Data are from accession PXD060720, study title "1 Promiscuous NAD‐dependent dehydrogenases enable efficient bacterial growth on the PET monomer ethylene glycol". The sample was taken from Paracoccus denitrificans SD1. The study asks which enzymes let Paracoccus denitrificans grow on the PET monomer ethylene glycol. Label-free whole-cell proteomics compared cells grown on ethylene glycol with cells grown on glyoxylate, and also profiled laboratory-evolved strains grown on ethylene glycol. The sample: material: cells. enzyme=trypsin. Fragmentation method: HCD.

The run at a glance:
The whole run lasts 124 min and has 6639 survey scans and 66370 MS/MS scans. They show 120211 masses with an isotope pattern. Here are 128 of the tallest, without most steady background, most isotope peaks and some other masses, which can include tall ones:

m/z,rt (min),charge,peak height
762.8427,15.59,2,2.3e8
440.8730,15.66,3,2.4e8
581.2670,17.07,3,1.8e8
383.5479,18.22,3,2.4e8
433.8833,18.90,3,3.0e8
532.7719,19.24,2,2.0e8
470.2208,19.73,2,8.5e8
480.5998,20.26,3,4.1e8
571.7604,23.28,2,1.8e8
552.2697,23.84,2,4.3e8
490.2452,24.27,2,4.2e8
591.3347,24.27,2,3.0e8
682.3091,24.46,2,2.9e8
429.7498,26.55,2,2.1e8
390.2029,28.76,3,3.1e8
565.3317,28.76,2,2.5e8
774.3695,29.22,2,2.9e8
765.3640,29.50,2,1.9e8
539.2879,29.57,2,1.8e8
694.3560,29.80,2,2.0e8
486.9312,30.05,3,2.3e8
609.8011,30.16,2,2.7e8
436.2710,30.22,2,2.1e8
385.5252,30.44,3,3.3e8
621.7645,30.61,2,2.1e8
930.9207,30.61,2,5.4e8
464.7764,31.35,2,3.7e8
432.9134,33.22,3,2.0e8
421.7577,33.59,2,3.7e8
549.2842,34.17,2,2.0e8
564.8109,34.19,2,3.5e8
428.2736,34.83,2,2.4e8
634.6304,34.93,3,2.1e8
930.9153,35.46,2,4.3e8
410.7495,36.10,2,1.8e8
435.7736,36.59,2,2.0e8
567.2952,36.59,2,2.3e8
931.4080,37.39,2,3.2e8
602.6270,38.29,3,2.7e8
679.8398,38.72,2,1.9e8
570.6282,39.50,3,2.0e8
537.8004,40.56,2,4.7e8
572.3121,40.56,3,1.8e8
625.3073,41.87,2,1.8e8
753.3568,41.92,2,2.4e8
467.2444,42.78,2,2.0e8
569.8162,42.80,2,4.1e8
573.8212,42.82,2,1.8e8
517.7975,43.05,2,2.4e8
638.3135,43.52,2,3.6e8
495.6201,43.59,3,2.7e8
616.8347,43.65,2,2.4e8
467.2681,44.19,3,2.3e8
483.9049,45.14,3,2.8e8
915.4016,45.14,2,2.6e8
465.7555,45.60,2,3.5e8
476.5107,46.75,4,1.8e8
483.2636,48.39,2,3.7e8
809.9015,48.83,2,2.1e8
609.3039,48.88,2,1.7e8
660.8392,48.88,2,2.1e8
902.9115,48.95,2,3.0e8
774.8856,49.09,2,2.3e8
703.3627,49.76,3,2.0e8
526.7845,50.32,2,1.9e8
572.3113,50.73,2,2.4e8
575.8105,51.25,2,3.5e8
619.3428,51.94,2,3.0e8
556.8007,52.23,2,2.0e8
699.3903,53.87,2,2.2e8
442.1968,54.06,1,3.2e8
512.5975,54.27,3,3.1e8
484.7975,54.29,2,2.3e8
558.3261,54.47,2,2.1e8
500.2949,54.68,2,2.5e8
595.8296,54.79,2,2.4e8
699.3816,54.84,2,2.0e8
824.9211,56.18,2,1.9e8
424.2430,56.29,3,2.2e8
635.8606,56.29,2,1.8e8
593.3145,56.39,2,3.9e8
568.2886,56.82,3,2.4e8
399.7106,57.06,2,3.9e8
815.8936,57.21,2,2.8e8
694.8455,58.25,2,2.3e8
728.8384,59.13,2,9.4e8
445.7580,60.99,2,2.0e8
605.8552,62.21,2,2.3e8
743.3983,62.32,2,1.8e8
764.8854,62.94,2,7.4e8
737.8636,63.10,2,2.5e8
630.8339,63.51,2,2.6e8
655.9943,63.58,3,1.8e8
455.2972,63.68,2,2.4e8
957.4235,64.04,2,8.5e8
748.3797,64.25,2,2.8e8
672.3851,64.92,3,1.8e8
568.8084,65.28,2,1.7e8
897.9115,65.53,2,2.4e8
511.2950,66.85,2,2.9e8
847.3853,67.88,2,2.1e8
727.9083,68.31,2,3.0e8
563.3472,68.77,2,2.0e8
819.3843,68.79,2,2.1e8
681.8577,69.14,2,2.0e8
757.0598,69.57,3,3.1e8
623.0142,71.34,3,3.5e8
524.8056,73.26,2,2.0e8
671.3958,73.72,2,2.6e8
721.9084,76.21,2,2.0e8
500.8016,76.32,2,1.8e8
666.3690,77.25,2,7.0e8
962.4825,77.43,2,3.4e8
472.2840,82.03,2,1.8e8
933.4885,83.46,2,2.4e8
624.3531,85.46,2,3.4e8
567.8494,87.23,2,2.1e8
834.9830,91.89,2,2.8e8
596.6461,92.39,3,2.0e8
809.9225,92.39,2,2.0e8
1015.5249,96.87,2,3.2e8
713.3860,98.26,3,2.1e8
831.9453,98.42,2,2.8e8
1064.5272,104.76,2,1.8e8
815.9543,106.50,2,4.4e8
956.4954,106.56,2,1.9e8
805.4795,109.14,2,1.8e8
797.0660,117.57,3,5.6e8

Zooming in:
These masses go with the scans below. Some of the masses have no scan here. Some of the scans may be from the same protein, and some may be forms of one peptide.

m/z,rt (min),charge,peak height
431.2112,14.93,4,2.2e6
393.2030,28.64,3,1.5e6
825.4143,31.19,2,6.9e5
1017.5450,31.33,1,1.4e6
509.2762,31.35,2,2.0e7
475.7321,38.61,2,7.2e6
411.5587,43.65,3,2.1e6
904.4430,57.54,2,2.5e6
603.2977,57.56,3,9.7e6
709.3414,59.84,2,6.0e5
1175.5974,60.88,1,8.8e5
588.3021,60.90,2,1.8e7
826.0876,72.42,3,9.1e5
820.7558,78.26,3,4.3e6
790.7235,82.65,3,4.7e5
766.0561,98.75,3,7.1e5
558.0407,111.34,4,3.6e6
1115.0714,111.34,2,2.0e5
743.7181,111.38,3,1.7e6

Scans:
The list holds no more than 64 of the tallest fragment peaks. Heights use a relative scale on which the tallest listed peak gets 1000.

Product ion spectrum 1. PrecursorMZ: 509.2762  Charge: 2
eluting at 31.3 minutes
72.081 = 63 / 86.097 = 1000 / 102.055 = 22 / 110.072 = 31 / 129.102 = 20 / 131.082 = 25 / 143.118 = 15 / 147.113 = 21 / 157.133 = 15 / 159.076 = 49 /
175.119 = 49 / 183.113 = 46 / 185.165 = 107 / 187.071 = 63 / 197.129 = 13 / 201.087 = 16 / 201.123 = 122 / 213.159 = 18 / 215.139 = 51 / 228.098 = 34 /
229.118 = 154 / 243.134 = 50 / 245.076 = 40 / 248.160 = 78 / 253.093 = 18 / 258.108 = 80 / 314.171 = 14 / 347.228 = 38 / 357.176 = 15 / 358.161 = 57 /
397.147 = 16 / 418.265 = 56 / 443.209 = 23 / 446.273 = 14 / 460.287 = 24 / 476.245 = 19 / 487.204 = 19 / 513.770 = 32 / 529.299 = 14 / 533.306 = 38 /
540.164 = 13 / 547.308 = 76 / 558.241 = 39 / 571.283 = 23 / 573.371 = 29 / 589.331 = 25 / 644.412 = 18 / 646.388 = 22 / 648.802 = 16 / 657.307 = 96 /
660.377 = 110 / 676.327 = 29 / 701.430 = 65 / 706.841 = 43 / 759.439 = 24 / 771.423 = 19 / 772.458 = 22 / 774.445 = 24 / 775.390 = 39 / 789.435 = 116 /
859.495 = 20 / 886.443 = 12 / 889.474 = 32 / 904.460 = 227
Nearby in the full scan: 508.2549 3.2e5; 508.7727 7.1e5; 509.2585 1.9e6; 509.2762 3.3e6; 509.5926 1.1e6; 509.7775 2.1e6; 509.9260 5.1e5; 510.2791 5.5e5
Interpreted peaks: 147.113 y1; 248.160 y2; 347.228 y3; 418.265 y4; 547.308 y5; 789.435 y7; 904.460 y8; 229.118 b2; 358.161 b3; 129.102 y1-H2O; 529.299 y5-H2O; 771.423 y7-H2O; 886.443 y8-H2O; 201.123 a2; 201.087 int. EA; 215.139 int. EI-CO; 243.134 int. EI; 245.076 int. DE; 314.171 int. IEA; 487.204 int. DEIE; 72.081 immonium V; 86.097 immonium L/I; 102.055 immonium E
Top hit: IDEIEAVTK (0.99)
Protein: Adenylosuccinate lyase (Pden_4463, A1BAI3)
Probable co-eluting peptide: IVGDDHDQISASIR, charge 3, m/z 509.26; its peaks: 175.119 y1; 213.159 b2; 446.273 y4; 533.306 y5; 646.388 y6; 774.445 y7; 889.474 y8

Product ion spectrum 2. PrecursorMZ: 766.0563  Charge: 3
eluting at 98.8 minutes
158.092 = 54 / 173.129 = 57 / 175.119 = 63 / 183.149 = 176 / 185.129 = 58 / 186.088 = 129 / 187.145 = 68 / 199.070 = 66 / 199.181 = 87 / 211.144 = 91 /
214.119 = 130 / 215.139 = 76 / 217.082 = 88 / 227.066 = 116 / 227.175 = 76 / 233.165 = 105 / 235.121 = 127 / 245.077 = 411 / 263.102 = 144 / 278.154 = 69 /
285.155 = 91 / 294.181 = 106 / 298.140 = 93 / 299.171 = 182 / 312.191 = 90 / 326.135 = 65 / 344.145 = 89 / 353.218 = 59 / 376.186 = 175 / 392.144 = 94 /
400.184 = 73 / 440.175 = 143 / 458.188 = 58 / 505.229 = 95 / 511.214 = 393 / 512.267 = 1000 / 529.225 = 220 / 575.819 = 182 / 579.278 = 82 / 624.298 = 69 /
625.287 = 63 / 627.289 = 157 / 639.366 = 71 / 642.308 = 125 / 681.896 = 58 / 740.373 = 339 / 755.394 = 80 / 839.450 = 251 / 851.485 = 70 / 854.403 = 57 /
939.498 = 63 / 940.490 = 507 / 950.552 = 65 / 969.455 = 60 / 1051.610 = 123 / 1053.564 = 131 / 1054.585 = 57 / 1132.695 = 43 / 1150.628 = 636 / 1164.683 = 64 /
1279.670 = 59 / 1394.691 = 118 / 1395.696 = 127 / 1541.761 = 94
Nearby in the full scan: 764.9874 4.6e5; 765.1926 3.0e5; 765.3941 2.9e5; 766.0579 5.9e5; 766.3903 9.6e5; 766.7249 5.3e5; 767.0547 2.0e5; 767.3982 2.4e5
Interpreted peaks: 278.154 y2; 512.267 y4; 627.289 y5; 740.373 y6; 839.450 y7; 940.490 y8; 1053.564 y9; 1150.628 y10; 575.819 y10++; 1279.670 y11; 1394.691 y12; 1541.761 y13; 245.077 b2; 344.145 b3; 458.188 b4; 529.225 b5; 642.308 b6; 755.394 b7; 227.066 b2-H2O; 326.135 b3-H2O; 440.175 b4-H2O; 511.214 b5-H2O; 624.298 b6-H2O; 625.287 b6-NH3; 217.082 a2; 158.092 int. NA-CO; 183.149 int. PL-CO; 185.129 int. AI; 186.088 int. NA; 187.145 int. LT-CO; 199.181 int. IL-CO; 211.144 int. PL; 214.119 int. VN; 215.139 int. LT; 227.175 int. IL; 263.102 int. FD; 285.155 int. VNA; 294.181 int. PLT-H2O; 299.171 int. NAI; 312.191 int. PLT; 376.186 int. LFD; 392.144 int. FDE; 400.184 int. DVNA; 505.229 int. LFDE; 639.366 int. PLTVID; 1395.696 y12 isotope
Top hit: EDVNAILFDEPLTVIDPHMK (0.99)
Protein: Carbohydrate ABC transporter ATP-binding protein, CUT1 family (Pden_4391, A1BAB1)

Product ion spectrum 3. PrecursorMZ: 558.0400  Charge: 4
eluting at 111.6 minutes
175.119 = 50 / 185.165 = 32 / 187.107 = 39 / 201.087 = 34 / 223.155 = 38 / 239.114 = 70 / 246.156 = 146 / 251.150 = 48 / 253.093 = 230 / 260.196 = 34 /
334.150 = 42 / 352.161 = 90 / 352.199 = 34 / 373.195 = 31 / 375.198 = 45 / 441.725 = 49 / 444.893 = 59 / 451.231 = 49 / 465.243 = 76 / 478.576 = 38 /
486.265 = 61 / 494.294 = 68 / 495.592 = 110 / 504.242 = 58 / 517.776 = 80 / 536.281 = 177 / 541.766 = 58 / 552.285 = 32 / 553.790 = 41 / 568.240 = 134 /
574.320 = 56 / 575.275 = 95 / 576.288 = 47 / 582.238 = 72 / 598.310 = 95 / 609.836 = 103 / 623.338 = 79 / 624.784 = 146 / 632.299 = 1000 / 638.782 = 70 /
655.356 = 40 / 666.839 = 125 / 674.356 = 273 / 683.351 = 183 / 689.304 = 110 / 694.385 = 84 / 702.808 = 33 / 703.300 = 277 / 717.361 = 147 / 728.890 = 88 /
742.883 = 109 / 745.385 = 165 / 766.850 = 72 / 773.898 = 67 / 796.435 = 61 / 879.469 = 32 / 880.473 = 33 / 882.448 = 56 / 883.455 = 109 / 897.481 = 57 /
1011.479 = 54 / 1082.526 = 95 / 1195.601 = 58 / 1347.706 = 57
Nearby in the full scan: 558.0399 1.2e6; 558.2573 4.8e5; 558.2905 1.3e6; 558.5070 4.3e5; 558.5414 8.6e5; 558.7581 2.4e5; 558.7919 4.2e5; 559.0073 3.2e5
Interpreted peaks: 175.119 y1; 246.156 y2; 375.198 y3; 504.242 y4; 575.275 y5; 632.299 y6; 745.385 y7; 373.195 y7++; 882.448 y8; 441.725 y8++; 1011.479 y9; 1082.526 y10; 541.766 y10++; 1195.601 y11; 598.310 y11++; 666.839 y12++; 444.893 y12+++; 717.361 y13++; 478.576 y13+++; 773.898 y14++; 253.093 b2; 352.161 b3; 465.243 b4; 536.281 b5; 683.351 b6; 796.435 b7; 897.481 b8; 517.776 b9++; 574.320 b10++; 609.836 b11++; 1347.706 b12; 674.356 b12++; 742.883 b13++; 495.592 b13+++; 334.150 b3-H2O; 879.469 b8-H2O; 655.356 a6; 553.790 p-NH3++++; 201.087 int. AE; 223.155 int. HL-CO; 239.114 int. TH; 251.150 int. HL; 352.199 int. LTH; 451.231 int. HLAE; 880.473 b8-H2O isotope
Top hit: HDVIAFLTHLAEHIGAEEAR (0.99)
Protein: Adenylosuccinate lyase (Pden_4463, A1BAI3)

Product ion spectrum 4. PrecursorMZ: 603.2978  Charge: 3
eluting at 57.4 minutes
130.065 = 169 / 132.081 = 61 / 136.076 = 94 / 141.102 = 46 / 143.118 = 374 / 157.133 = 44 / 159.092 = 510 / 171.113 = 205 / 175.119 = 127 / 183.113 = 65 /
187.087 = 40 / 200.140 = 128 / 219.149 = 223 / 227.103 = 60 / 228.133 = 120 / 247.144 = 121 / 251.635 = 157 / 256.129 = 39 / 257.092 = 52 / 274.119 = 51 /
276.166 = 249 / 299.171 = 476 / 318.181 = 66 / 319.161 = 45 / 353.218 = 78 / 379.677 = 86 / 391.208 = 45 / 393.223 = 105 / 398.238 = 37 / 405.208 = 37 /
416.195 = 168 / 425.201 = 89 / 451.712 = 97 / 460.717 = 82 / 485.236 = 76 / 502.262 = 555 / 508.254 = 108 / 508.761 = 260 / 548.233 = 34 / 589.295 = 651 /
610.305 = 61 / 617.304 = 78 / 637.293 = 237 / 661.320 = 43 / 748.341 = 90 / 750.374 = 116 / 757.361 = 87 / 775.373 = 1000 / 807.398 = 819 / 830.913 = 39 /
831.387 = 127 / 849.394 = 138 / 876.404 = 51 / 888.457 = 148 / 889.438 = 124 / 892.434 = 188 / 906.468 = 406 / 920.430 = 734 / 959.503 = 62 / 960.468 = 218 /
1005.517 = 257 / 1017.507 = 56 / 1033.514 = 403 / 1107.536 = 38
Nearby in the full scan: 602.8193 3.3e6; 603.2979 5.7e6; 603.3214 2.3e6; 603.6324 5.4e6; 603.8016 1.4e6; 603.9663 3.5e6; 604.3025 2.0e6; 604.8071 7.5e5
Interpreted peaks: 175.119 y1; 276.166 y2; 405.208 y3; 502.262 y4; 251.635 y4++; 589.295 y5; 775.373 y6; 888.457 y7; 959.503 y8; 391.208 b3; 617.304 b5; 748.341 b6; 849.394 b7; 425.201 b7++; 920.430 b8; 460.717 b8++; 1033.514 b9; 610.305 b10++; 485.236 y4-NH3; 757.361 y6-H2O; 379.677 y6-NH3++; 831.387 b7-H2O; 416.195 b7-H2O++; 451.712 b8-H2O++; 508.254 b9-H2O++; 892.434 a8; 1005.517 a9; 227.103 int. PE; 274.119 int. WS; 136.076 immonium Y; 159.092 immonium W
Top hit: YARPEMTAIWSPETR (0.99)
Protein: Adenylosuccinate lyase (Pden_4463, A1BAI3)
Probable co-eluting peptide: AVQVGIEDAFR, charge 2, m/z 602.82; its peaks: 171.113 b2; 299.171 b3; 393.223 y3; 398.238 b4; 637.293 y5; 750.374 y6; 807.398 y7; 906.468 y8

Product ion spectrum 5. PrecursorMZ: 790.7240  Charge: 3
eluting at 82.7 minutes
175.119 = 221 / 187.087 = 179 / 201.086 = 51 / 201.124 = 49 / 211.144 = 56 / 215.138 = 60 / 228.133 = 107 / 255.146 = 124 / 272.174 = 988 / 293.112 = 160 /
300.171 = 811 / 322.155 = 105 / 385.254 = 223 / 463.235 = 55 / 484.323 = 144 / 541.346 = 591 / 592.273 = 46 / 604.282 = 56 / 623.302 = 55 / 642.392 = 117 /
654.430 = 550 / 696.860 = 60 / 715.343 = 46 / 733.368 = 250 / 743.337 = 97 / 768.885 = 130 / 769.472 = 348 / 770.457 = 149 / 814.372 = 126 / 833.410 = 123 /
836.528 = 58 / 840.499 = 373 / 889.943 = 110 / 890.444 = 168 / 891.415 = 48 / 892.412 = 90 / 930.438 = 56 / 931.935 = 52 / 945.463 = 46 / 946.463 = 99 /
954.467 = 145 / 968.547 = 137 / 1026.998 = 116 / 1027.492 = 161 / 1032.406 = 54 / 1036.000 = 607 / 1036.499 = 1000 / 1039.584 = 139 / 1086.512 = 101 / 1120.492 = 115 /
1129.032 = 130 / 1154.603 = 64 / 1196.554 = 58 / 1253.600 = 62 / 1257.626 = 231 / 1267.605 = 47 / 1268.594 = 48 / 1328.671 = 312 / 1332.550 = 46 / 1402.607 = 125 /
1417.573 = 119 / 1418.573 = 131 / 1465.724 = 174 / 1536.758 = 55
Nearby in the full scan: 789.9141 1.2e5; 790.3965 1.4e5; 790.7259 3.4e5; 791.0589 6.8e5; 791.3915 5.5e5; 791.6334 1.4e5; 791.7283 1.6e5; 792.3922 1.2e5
Interpreted peaks: 175.119 y1; 272.174 y2; 385.254 y3; 484.323 y4; 541.346 y5; 654.430 y6; 840.499 y8; 968.547 y9; 1039.584 y10; 1154.603 y11; 1257.626 y12; 1328.671 y13; 1465.724 y14; 733.368 y14++; 1536.758 y15; 768.885 y15++; 833.410 y16++; 889.943 y17++; 954.467 y18++; 1036.000 y19++; 1129.032 y20++; 300.171 b2; 463.235 b3; 592.273 b4; 1402.607 b12; 255.146 y2-NH3; 945.463 y18-H2O++; 1026.998 y19-H2O++; 1027.492 y19-NH3++; 201.086 int. EA; 211.144 int. IP; 293.112 int. YE; 890.444 y17++ isotope; 1036.499 y19++ isotope
Top hit: IWYEIEAHACDAQADLGVIPR (0.90)
Protein: Adenylosuccinate lyase (Pden_4463, A1BAI3)

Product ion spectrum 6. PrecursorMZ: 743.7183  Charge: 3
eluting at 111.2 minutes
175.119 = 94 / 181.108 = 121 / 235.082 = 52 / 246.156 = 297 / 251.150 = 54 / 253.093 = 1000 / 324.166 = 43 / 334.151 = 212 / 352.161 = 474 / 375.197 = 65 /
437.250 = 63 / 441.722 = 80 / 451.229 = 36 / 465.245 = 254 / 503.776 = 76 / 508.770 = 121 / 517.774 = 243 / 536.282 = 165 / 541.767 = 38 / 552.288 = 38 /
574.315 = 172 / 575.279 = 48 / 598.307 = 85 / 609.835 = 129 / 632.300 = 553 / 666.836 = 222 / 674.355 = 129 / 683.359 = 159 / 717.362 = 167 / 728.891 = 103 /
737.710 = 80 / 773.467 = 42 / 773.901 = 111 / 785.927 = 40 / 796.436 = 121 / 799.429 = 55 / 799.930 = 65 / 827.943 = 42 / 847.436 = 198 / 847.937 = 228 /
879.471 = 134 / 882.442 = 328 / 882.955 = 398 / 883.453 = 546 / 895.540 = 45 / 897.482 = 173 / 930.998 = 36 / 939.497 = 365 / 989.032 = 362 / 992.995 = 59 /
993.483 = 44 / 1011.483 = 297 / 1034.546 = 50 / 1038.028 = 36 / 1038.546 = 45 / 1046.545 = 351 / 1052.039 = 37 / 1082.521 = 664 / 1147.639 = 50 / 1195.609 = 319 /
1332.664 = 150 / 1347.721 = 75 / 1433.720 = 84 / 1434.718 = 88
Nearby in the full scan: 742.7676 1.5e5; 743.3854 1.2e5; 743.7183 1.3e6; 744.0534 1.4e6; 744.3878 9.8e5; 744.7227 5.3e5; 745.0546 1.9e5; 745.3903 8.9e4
Same neutral mass as scan 3, at another charge and at about the same time. The peaks in common include that scan's y9, y10, y10++, y11, y11++, y12++, y13++ and y14++.
Interpreted peaks: 175.119 y1; 246.156 y2; 375.197 y3; 575.279 y5; 632.300 y6; 882.442 y8; 441.722 y8++; 1011.483 y9; 1082.521 y10; 541.767 y10++; 1195.609 y11; 598.307 y11++; 1332.664 y12; 666.836 y12++; 1433.720 y13; 717.362 y13++; 773.901 y14++; 847.436 y15++; 882.955 y16++; 939.497 y17++; 989.032 y18++; 1046.545 y19++; 253.093 b2; 352.161 b3; 465.245 b4; 536.282 b5; 796.436 b7; 897.482 b8; 1034.546 b9; 517.774 b9++; 574.315 b10++; 609.835 b11++; 674.355 b12++; 799.429 b14++; 827.943 b15++; 993.483 y9-H2O; 1038.028 y19-NH3++; 235.082 b2-H2O; 334.151 b3-H2O; 879.471 b8-H2O; 508.770 b9-H2O++; 324.166 a3; 437.250 a4; 737.710 p-H2O+++; 251.150 int. HL; 451.229 int. HLAE; 799.930 b14++ isotope; 847.937 y15++ isotope; 883.453 y16++ isotope; 1434.718 y13 isotope
Top hit: HDVIAFLTHLAEHIGAEEAR (0.99)
Protein: Adenylosuccinate lyase (Pden_4463, A1BAI3)

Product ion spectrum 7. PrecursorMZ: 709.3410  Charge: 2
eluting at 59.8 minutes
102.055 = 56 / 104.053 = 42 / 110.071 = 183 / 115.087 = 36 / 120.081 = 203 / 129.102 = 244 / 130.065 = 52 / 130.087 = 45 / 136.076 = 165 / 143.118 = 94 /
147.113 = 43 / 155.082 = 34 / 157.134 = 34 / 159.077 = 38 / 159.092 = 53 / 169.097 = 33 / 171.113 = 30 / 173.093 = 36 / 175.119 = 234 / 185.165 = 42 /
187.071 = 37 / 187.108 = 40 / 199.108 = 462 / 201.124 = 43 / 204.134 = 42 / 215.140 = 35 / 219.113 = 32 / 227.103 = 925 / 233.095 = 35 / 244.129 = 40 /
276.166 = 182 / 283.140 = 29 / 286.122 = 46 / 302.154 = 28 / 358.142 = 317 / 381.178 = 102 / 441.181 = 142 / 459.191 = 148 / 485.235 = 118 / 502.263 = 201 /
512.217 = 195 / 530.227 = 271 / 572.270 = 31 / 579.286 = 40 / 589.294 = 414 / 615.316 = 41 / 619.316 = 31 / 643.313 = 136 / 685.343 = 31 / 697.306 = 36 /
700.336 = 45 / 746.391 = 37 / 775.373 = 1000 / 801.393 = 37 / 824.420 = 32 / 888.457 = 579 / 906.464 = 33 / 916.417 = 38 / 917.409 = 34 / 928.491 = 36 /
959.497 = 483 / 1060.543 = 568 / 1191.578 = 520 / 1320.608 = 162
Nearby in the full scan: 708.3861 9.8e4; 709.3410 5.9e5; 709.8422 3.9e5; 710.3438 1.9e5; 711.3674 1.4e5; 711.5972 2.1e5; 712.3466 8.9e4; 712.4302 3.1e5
Relative to scan 4, this peptide measures about 390.20 Da lighter. Shared peaks include scan 4's y1, y2, y4, y5, y6, y7 and y8. Shifted by that mass: scan 4's b5 to 227.103 (b2 here), b6 to 358.142 (b3 here), b7 to 459.191 (b4 here), b8 to 530.227 (b5 here), b9 to 643.313 (b6 here).
Interpreted peaks: 175.119 y1; 276.166 y2; 502.263 y4; 589.294 y5; 775.373 y6; 888.457 y7; 959.497 y8; 1060.543 y9; 1191.578 y10; 227.103 b2; 358.142 b3; 459.191 b4; 530.227 b5; 643.313 b6; 916.417 b8; 485.235 y4-NH3; 572.270 y5-NH3; 441.181 b4-H2O; 512.217 b5-H2O; 199.108 a2; 615.316 a6; 700.336 p-H2O++; 155.082 int. TA-H2O; 173.093 int. TA; 233.095 int. MT; 102.055 immonium E; 104.053 immonium M; 159.092 immonium W
Top hit: PEMTAIWSPETR (0.99)
Protein: Adenylosuccinate lyase (Pden_4463, A1BAI3)

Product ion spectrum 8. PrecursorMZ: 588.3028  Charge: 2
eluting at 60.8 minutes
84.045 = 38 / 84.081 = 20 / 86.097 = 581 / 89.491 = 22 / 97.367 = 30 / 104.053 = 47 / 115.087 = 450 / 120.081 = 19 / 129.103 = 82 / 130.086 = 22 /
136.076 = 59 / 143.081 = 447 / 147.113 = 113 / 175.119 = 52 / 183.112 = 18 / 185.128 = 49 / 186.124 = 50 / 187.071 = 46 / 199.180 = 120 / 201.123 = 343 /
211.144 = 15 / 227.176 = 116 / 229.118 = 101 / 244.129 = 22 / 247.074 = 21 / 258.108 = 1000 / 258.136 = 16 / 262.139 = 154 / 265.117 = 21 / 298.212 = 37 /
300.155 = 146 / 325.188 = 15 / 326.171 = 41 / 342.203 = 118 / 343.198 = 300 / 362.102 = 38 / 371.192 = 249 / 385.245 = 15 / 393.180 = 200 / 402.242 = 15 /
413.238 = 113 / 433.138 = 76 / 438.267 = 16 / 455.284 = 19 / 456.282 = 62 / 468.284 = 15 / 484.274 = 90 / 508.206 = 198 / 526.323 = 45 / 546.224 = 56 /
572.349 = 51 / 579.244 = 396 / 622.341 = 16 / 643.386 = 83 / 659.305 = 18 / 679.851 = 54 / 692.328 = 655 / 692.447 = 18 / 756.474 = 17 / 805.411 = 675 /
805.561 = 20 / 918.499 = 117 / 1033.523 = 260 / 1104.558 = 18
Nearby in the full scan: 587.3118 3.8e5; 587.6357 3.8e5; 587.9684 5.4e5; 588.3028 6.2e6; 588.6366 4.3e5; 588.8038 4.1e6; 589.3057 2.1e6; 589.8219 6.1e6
Interpreted peaks: 147.113 y1; 262.139 y2; 393.180 y3; 508.206 y4; 579.244 y5; 692.328 y6; 805.411 y7; 918.499 y8; 1033.523 y9; 1104.558 y10; 143.081 b2; 258.108 b3; 371.192 b4; 484.274 b5; 129.103 y1-H2O; 130.086 y1-NH3; 244.129 y2-H2O; 115.087 a2; 343.198 a4; 456.282 a5; 185.128 int. LA; 187.071 int. AD; 199.180 int. IL-CO; 201.123 int. DI-CO; 227.176 int. IL; 229.118 int. DI; 247.074 int. DM; 298.212 int. LLA; 300.155 int. ADI; 342.203 int. DIL; 362.102 int. DMD; 413.238 int. ADIL; 433.138 int. ADMD; 455.284 int. DILL; 84.081 immonium K-NH3; 86.097 immonium L/I; 104.053 immonium M
Top hit: AADILLADMDK (0.99)
Protein: Adenylosuccinate lyase (Pden_4463, A1BAI3)

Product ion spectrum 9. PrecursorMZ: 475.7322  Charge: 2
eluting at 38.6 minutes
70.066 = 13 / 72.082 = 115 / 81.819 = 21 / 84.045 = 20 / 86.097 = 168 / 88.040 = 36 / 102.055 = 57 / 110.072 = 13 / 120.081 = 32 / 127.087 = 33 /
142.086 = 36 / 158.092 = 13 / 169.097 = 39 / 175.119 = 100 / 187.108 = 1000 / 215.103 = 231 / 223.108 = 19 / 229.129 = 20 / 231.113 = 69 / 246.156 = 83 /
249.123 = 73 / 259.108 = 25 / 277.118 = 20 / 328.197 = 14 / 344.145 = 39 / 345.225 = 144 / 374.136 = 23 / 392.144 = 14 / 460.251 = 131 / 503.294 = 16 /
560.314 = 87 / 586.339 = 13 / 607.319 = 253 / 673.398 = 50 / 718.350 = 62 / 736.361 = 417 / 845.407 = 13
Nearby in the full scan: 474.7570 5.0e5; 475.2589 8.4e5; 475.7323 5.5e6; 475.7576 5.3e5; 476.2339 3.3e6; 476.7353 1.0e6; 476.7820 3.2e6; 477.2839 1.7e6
Interpreted peaks: 175.119 y1; 246.156 y2; 345.225 y3; 460.251 y4; 607.319 y5; 736.361 y6; 215.103 b2; 344.145 b3; 158.092 y1-NH3; 229.129 y2-NH3; 328.197 y3-NH3; 718.350 y6-H2O; 88.040 a1; 187.108 a2; 249.123 int. EF-CO; 259.108 int. EF-H2O; 277.118 int. EF; 374.136 int. EFD-H2O; 392.144 int. EFD; 72.082 immonium V; 84.045 immonium E-H2O; 102.055 immonium E; 120.081 immonium F
Top hit: DVEFDVAR (0.99)
Protein: Adenylosuccinate lyase (Pden_4463, A1BAI3)

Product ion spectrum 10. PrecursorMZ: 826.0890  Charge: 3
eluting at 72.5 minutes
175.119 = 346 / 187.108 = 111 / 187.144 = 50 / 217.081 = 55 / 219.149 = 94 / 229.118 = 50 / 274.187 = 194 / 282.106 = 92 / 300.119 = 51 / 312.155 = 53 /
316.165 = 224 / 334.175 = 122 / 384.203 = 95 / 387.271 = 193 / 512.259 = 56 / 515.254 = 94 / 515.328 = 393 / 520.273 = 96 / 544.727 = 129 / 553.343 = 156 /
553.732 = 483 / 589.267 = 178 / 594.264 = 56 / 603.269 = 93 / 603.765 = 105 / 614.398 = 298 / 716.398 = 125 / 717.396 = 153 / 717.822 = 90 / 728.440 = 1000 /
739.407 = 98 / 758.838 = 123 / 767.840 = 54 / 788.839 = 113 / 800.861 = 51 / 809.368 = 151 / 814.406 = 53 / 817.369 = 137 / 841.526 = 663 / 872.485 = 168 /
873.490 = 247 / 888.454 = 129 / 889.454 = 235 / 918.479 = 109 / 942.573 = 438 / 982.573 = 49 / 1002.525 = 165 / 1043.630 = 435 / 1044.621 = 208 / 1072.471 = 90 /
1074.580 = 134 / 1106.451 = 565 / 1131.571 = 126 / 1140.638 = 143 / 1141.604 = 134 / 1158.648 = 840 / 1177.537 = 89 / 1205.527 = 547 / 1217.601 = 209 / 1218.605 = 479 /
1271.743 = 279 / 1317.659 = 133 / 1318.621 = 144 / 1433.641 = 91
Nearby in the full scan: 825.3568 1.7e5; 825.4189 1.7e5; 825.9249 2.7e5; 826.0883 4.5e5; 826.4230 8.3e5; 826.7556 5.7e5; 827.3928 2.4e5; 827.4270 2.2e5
Interpreted peaks: 175.119 y1; 274.187 y2; 387.271 y3; 515.328 y4; 614.398 y5; 728.440 y6; 841.526 y7; 942.573 y8; 1043.630 y9; 1158.648 y10; 1271.743 y11; 384.203 b3; 512.259 b4; 817.369 b7; 1106.451 b10; 553.732 b10++; 1205.527 b11; 603.269 b11++; 1318.621 b12; 1433.641 b13; 767.840 b14++; 1140.638 y10-H2O; 1141.604 y10-NH3; 544.727 b10-H2O++; 594.264 b11-H2O++; 758.838 b14-H2O++; 809.368 b15-H2O++; 219.149 a2; 1177.537 a11; 217.081 int. DT; 229.118 int. LD; 603.765 b11++ isotope
Top hit: FVHQGM[Oxidation]TSSDVLDTTLNVQLVR (0.99)
Protein: Adenylosuccinate lyase (Pden_4463, A1BAI3)
Probable co-eluting peptide: VSFVSEEGVGLEELR, charge 2, m/z 825.42; its peaks: 187.108 b2; 334.175 b3; 520.273 b5; 716.398 y6; 872.485 y8; 1217.601 y11

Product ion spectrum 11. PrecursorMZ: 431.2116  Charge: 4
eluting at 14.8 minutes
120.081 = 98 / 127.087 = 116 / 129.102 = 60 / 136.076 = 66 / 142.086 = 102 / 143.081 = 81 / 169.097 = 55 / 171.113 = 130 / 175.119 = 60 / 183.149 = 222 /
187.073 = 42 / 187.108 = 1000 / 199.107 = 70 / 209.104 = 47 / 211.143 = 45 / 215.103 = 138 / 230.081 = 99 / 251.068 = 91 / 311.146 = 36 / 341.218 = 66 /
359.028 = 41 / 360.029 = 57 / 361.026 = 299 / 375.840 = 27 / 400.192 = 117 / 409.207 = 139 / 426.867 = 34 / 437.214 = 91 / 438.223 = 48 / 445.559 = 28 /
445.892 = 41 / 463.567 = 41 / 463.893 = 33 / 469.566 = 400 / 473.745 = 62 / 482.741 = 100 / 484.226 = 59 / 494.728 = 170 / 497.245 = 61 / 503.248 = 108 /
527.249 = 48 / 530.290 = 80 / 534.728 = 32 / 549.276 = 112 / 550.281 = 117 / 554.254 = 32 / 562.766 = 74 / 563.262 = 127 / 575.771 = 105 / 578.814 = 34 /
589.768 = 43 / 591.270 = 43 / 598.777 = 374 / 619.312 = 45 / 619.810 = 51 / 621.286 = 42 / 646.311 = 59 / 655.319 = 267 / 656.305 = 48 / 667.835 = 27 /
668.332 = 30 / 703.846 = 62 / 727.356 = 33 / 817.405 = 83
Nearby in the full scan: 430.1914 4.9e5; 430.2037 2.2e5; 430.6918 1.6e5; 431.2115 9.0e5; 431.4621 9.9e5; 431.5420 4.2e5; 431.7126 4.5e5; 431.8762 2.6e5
Interpreted peaks: no assignments
Top hit: none found

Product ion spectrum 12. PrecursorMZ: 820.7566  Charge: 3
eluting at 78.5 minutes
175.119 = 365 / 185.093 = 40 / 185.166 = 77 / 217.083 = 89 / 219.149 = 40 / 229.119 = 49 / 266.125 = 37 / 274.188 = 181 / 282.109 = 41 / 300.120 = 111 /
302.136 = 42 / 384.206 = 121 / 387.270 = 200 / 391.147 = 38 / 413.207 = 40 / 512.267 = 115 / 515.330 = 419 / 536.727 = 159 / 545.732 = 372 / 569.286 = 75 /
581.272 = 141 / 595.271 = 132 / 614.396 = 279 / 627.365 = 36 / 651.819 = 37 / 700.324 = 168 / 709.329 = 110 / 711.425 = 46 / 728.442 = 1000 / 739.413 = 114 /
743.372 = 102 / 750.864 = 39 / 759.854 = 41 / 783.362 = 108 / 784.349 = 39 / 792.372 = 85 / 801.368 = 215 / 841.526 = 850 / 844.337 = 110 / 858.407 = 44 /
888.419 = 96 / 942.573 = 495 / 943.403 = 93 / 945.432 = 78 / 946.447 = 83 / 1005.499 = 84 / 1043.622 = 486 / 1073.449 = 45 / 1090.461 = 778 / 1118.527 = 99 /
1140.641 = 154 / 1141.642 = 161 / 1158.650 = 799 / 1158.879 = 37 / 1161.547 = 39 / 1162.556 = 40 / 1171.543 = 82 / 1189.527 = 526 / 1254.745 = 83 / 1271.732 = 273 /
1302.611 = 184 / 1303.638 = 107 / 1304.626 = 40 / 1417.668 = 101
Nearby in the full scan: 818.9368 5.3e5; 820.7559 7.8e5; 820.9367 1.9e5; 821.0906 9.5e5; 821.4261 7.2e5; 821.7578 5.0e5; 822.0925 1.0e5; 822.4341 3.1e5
Compared with scan 10, this peptide measures about 16.00 Da lighter. Shared peaks include scan 10's y4, y5, y6, y7, y8, y9, y10 and y11. Moved by the same mass, divided by the ion's charge: scan 10's b7 to 801.368, b10 to 1090.461, b10++ to 545.732, b11 to 1189.527, b11++ to 595.271.
Interpreted peaks: 175.119 y1; 274.188 y2; 387.270 y3; 515.330 y4; 614.396 y5; 728.442 y6; 841.526 y7; 942.573 y8; 1043.622 y9; 1158.650 y10; 1271.732 y11; 384.206 b3; 512.267 b4; 569.286 b5; 700.324 b6; 801.368 b7; 888.419 b8; 1090.461 b10; 545.732 b10++; 1189.527 b11; 595.271 b11++; 1302.611 b12; 651.819 b12++; 1417.668 b13; 709.329 b13++; 759.854 b14++; 711.425 y6-NH3; 1140.641 y10-H2O; 1141.642 y10-NH3; 627.365 y11-H2O++; 783.362 b7-H2O; 784.349 b7-NH3; 1073.449 b10-NH3; 536.727 b10-H2O++; 1171.543 b11-H2O; 858.407 b16-NH3++; 219.149 a2; 217.083 int. DT; 229.119 int. LD; 266.125 int. HQ; 302.136 int. SDV; 391.147 int. TSSD
Top hit: FVHQGMTSSDVLDTTLNVQLVR (0.99)
Protein: Adenylosuccinate lyase (Pden_4463, A1BAI3)

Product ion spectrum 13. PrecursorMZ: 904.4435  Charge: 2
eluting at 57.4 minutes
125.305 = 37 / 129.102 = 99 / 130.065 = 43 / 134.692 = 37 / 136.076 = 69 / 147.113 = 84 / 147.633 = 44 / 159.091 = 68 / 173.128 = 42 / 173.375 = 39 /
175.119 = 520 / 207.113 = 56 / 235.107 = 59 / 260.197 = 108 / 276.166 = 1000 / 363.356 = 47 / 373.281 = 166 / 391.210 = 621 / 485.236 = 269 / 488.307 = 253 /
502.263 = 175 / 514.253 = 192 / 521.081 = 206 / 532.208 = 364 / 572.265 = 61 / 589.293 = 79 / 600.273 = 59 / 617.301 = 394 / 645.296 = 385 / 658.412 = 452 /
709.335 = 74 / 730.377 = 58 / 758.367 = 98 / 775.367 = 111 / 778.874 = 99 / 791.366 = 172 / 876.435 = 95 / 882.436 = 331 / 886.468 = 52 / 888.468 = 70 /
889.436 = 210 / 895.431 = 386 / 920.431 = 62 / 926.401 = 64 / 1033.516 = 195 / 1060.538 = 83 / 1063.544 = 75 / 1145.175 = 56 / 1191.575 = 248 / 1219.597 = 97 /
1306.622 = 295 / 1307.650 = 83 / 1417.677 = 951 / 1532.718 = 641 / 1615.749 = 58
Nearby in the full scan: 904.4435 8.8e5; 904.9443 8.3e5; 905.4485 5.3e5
Same neutral mass as scan 4, at another charge and at about the same time. Recurring here: scan 4's b8, b9, y1, y2, y4, y5, y6 and y7.
Interpreted peaks: 175.119 y1; 276.166 y2; 502.263 y4; 589.293 y5; 775.367 y6; 888.468 y7; 1060.538 y9; 1191.575 y10; 1417.677 y12; 709.335 y12++; 235.107 b2; 391.210 b3; 617.301 b5; 920.431 b8; 1033.516 b9; 1219.597 b10; 1306.622 b11; 1532.718 b13; 485.236 y4-NH3; 572.265 y5-NH3; 778.874 y13-NH3++; 600.273 b5-NH3; 645.296 b11-NH3++; 1615.749 b14-H2O; 207.113 a2; 895.431 p-H2O++; 136.076 immonium Y; 159.091 immonium W
Top hit: YARPEMTAIWSPETR (0.99)
Protein: Adenylosuccinate lyase (Pden_4463, A1BAI3)

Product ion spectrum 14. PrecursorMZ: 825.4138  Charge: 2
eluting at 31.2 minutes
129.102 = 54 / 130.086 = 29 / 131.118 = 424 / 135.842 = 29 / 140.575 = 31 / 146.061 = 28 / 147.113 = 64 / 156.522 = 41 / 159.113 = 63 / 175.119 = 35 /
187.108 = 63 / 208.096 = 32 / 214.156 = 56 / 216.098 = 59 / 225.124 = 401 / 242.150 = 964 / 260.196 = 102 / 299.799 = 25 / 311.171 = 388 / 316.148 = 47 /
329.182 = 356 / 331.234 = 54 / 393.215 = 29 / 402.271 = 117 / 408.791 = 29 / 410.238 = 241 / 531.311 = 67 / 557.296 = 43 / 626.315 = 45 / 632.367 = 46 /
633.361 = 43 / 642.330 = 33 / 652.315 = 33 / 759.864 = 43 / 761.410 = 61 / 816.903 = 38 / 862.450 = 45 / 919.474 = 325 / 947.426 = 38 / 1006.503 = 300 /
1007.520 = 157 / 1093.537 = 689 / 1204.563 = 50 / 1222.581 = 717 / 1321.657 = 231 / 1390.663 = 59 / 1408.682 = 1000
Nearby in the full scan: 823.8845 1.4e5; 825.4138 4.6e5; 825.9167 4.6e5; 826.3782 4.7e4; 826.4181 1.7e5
Interpreted peaks: 147.113 y1; 260.196 y2; 331.234 y3; 402.271 y4; 531.311 y5; 632.367 y6; 761.410 y7; 862.450 y8; 919.474 y9; 1006.503 y10; 1093.537 y11; 1222.581 y12; 1321.657 y13; 1408.682 y14; 242.150 b2; 329.182 b3; 557.296 b5; 129.102 y1-H2O; 130.086 y1-NH3; 1204.563 y12-H2O; 1390.663 y14-H2O; 759.864 y15-H2O++; 225.124 b2-NH3; 311.171 b3-H2O; 410.238 b4-H2O; 626.315 b6-H2O; 214.156 a2; 816.903 p-NH3++; 159.113 int. SV-CO; 187.108 int. SV; 216.098 int. QS; 316.148 int. SVE
Top hit: LQSVESSGTETEAALK (0.99)
Protein: Efflux pump membrane transporter (Pden_2722, A1B5L2)

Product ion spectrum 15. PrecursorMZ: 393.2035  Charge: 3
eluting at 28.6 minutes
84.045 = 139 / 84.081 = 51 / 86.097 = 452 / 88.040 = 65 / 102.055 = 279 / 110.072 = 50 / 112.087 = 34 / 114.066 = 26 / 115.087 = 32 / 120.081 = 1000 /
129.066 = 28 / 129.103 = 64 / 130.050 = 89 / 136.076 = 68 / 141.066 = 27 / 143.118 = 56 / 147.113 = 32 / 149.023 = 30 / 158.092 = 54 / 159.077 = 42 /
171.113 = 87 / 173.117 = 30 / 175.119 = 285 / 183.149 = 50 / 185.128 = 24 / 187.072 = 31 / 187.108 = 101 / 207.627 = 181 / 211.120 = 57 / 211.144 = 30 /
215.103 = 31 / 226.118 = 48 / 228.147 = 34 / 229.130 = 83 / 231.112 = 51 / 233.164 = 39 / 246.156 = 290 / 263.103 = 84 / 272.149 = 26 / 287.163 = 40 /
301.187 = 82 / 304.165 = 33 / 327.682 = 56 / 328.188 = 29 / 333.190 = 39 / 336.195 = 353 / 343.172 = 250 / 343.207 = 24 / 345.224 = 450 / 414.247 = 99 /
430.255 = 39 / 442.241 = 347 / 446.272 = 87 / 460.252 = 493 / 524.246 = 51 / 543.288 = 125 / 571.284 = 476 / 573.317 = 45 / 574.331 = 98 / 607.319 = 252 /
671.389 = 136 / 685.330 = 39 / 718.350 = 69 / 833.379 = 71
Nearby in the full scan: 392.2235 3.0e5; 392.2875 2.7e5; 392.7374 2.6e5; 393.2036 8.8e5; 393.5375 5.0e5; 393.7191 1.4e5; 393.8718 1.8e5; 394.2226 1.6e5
Relative to scan 9, the neutral mass is about 227.14 Da heavier. Shared peaks include that scan's y1, y2, y3, y4 and y5. Shifted by that mass: scan 9's b2 to 442.241 (b4 here), b3 to 571.284 (b5 here).
Interpreted peaks: 175.119 y1; 246.156 y2; 345.224 y3; 173.117 y3++; 460.252 y4; 607.319 y5; 304.165 y5++; 228.147 b2; 343.172 b3; 442.241 b4; 571.284 b5; 718.350 b6; 833.379 b7; 158.092 y1-NH3; 229.130 y2-NH3; 211.120 b2-NH3; 414.247 a4; 543.288 a5; 143.118 int. VA-CO; 171.113 int. VA; 187.108 int. DV-CO; 215.103 int. DV; 263.103 int. FD; 84.045 immonium E-H2O; 88.040 immonium D; 102.055 immonium E; 112.087 immonium R-NH3; 120.081 immonium F
Top hit: ARDVEFDVAR (0.99)
Protein: Adenylosuccinate lyase (Pden_4463, A1BAI3)

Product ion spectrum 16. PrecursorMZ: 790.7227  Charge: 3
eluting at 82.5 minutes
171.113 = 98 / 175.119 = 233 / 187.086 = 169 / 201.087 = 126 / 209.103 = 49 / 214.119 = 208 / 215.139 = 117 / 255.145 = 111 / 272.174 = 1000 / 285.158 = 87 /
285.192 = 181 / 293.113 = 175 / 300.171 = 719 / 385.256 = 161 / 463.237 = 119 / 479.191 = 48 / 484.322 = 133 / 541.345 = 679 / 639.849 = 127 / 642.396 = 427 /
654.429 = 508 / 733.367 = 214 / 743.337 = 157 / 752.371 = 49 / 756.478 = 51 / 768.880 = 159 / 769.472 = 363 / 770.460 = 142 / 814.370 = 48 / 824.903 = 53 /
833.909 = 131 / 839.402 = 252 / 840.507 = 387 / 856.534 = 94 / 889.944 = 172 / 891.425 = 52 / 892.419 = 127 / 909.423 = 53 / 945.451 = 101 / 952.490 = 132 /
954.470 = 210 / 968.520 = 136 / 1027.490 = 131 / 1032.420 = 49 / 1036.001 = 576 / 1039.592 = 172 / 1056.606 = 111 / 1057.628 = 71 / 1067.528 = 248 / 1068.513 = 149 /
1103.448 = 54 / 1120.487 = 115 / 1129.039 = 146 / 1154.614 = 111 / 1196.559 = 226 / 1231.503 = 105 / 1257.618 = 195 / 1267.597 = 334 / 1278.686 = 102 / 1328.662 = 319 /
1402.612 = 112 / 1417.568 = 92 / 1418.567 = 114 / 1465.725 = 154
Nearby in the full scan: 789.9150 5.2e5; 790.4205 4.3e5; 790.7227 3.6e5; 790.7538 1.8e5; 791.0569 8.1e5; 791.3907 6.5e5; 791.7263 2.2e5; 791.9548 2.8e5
The same precursor as scan 5 and at about the same time. Recurring here: that scan's y13, y14, y14++, y15++, y17++, y18++, y19++ and y20++.
Interpreted peaks: 175.119 y1; 272.174 y2; 385.256 y3; 484.322 y4; 541.345 y5; 654.429 y6; 840.507 y8; 1039.592 y10; 1154.614 y11; 1257.618 y12; 1328.662 y13; 1465.725 y14; 733.367 y14++; 768.880 y15++; 889.944 y17++; 954.470 y18++; 1036.001 y19++; 1129.039 y20++; 300.171 b2; 463.237 b3; 1402.612 b12; 255.145 y2-NH3; 824.903 y16-NH3++; 945.451 y18-H2O++; 1027.490 y19-NH3++; 171.113 int. LG; 201.087 int. EA; 209.103 int. AH; 293.113 int. YE; 479.191 int. WYE
Top hit: IWYEIEAHACDAQADLGVIPR (0.90)
Protein: Adenylosuccinate lyase (Pden_4463, A1BAI3)

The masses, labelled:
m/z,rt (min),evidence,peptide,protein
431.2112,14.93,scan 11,unknown,-
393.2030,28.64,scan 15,ARDVEFDVAR,Adenylosuccinate lyase (A1BAI3)
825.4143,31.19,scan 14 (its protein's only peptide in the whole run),LQSVESSGTETEAALK,Efflux pump membrane transporter (A1B5L2) (rests on one peptide)
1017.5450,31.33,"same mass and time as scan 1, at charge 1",IDEIEAVTK,Adenylosuccinate lyase (A1BAI3)
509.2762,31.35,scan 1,IDEIEAVTK,Adenylosuccinate lyase (A1BAI3)
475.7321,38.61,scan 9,DVEFDVAR,Adenylosuccinate lyase (A1BAI3)
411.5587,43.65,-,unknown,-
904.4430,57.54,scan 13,YARPEMTAIWSPETR,Adenylosuccinate lyase (A1BAI3)
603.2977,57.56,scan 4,YARPEMTAIWSPETR,Adenylosuccinate lyase (A1BAI3)
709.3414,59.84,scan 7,PEMTAIWSPETR,Adenylosuccinate lyase (A1BAI3)
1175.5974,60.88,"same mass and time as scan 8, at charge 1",AADILLADMDK,Adenylosuccinate lyase (A1BAI3)
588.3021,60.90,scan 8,AADILLADMDK,Adenylosuccinate lyase (A1BAI3)
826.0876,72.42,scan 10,FVHQGM[Oxidation]TSSDVLDTTLNVQLVR,Adenylosuccinate lyase (A1BAI3)
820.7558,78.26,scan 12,FVHQGMTSSDVLDTTLNVQLVR,Adenylosuccinate lyase (A1BAI3)
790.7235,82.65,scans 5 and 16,IWYEIEAHACDAQADLGVIPR,Adenylosuccinate lyase (A1BAI3)
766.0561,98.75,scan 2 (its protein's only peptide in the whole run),EDVNAILFDEPLTVIDPHMK,"Carbohydrate ABC transporter ATP-binding protein, CUT1 family (A1BAB1) (rests on one peptide)"
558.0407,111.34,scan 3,HDVIAFLTHLAEHIGAEEAR,Adenylosuccinate lyase (A1BAI3)
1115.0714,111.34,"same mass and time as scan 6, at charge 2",HDVIAFLTHLAEHIGAEEAR,Adenylosuccinate lyase (A1BAI3)
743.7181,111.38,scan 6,HDVIAFLTHLAEHIGAEEAR,Adenylosuccinate lyase (A1BAI3)

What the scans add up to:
- Scans 1, 3, 4, 5, 6, 7, 8, 9, 10, 12, 13, 15 and 16: 9 peptides of Adenylosuccinate lyase (Pden_4463, A1BAI3). These scans cover residues 5-19, 22-42 and 51-122 of its 438 residues.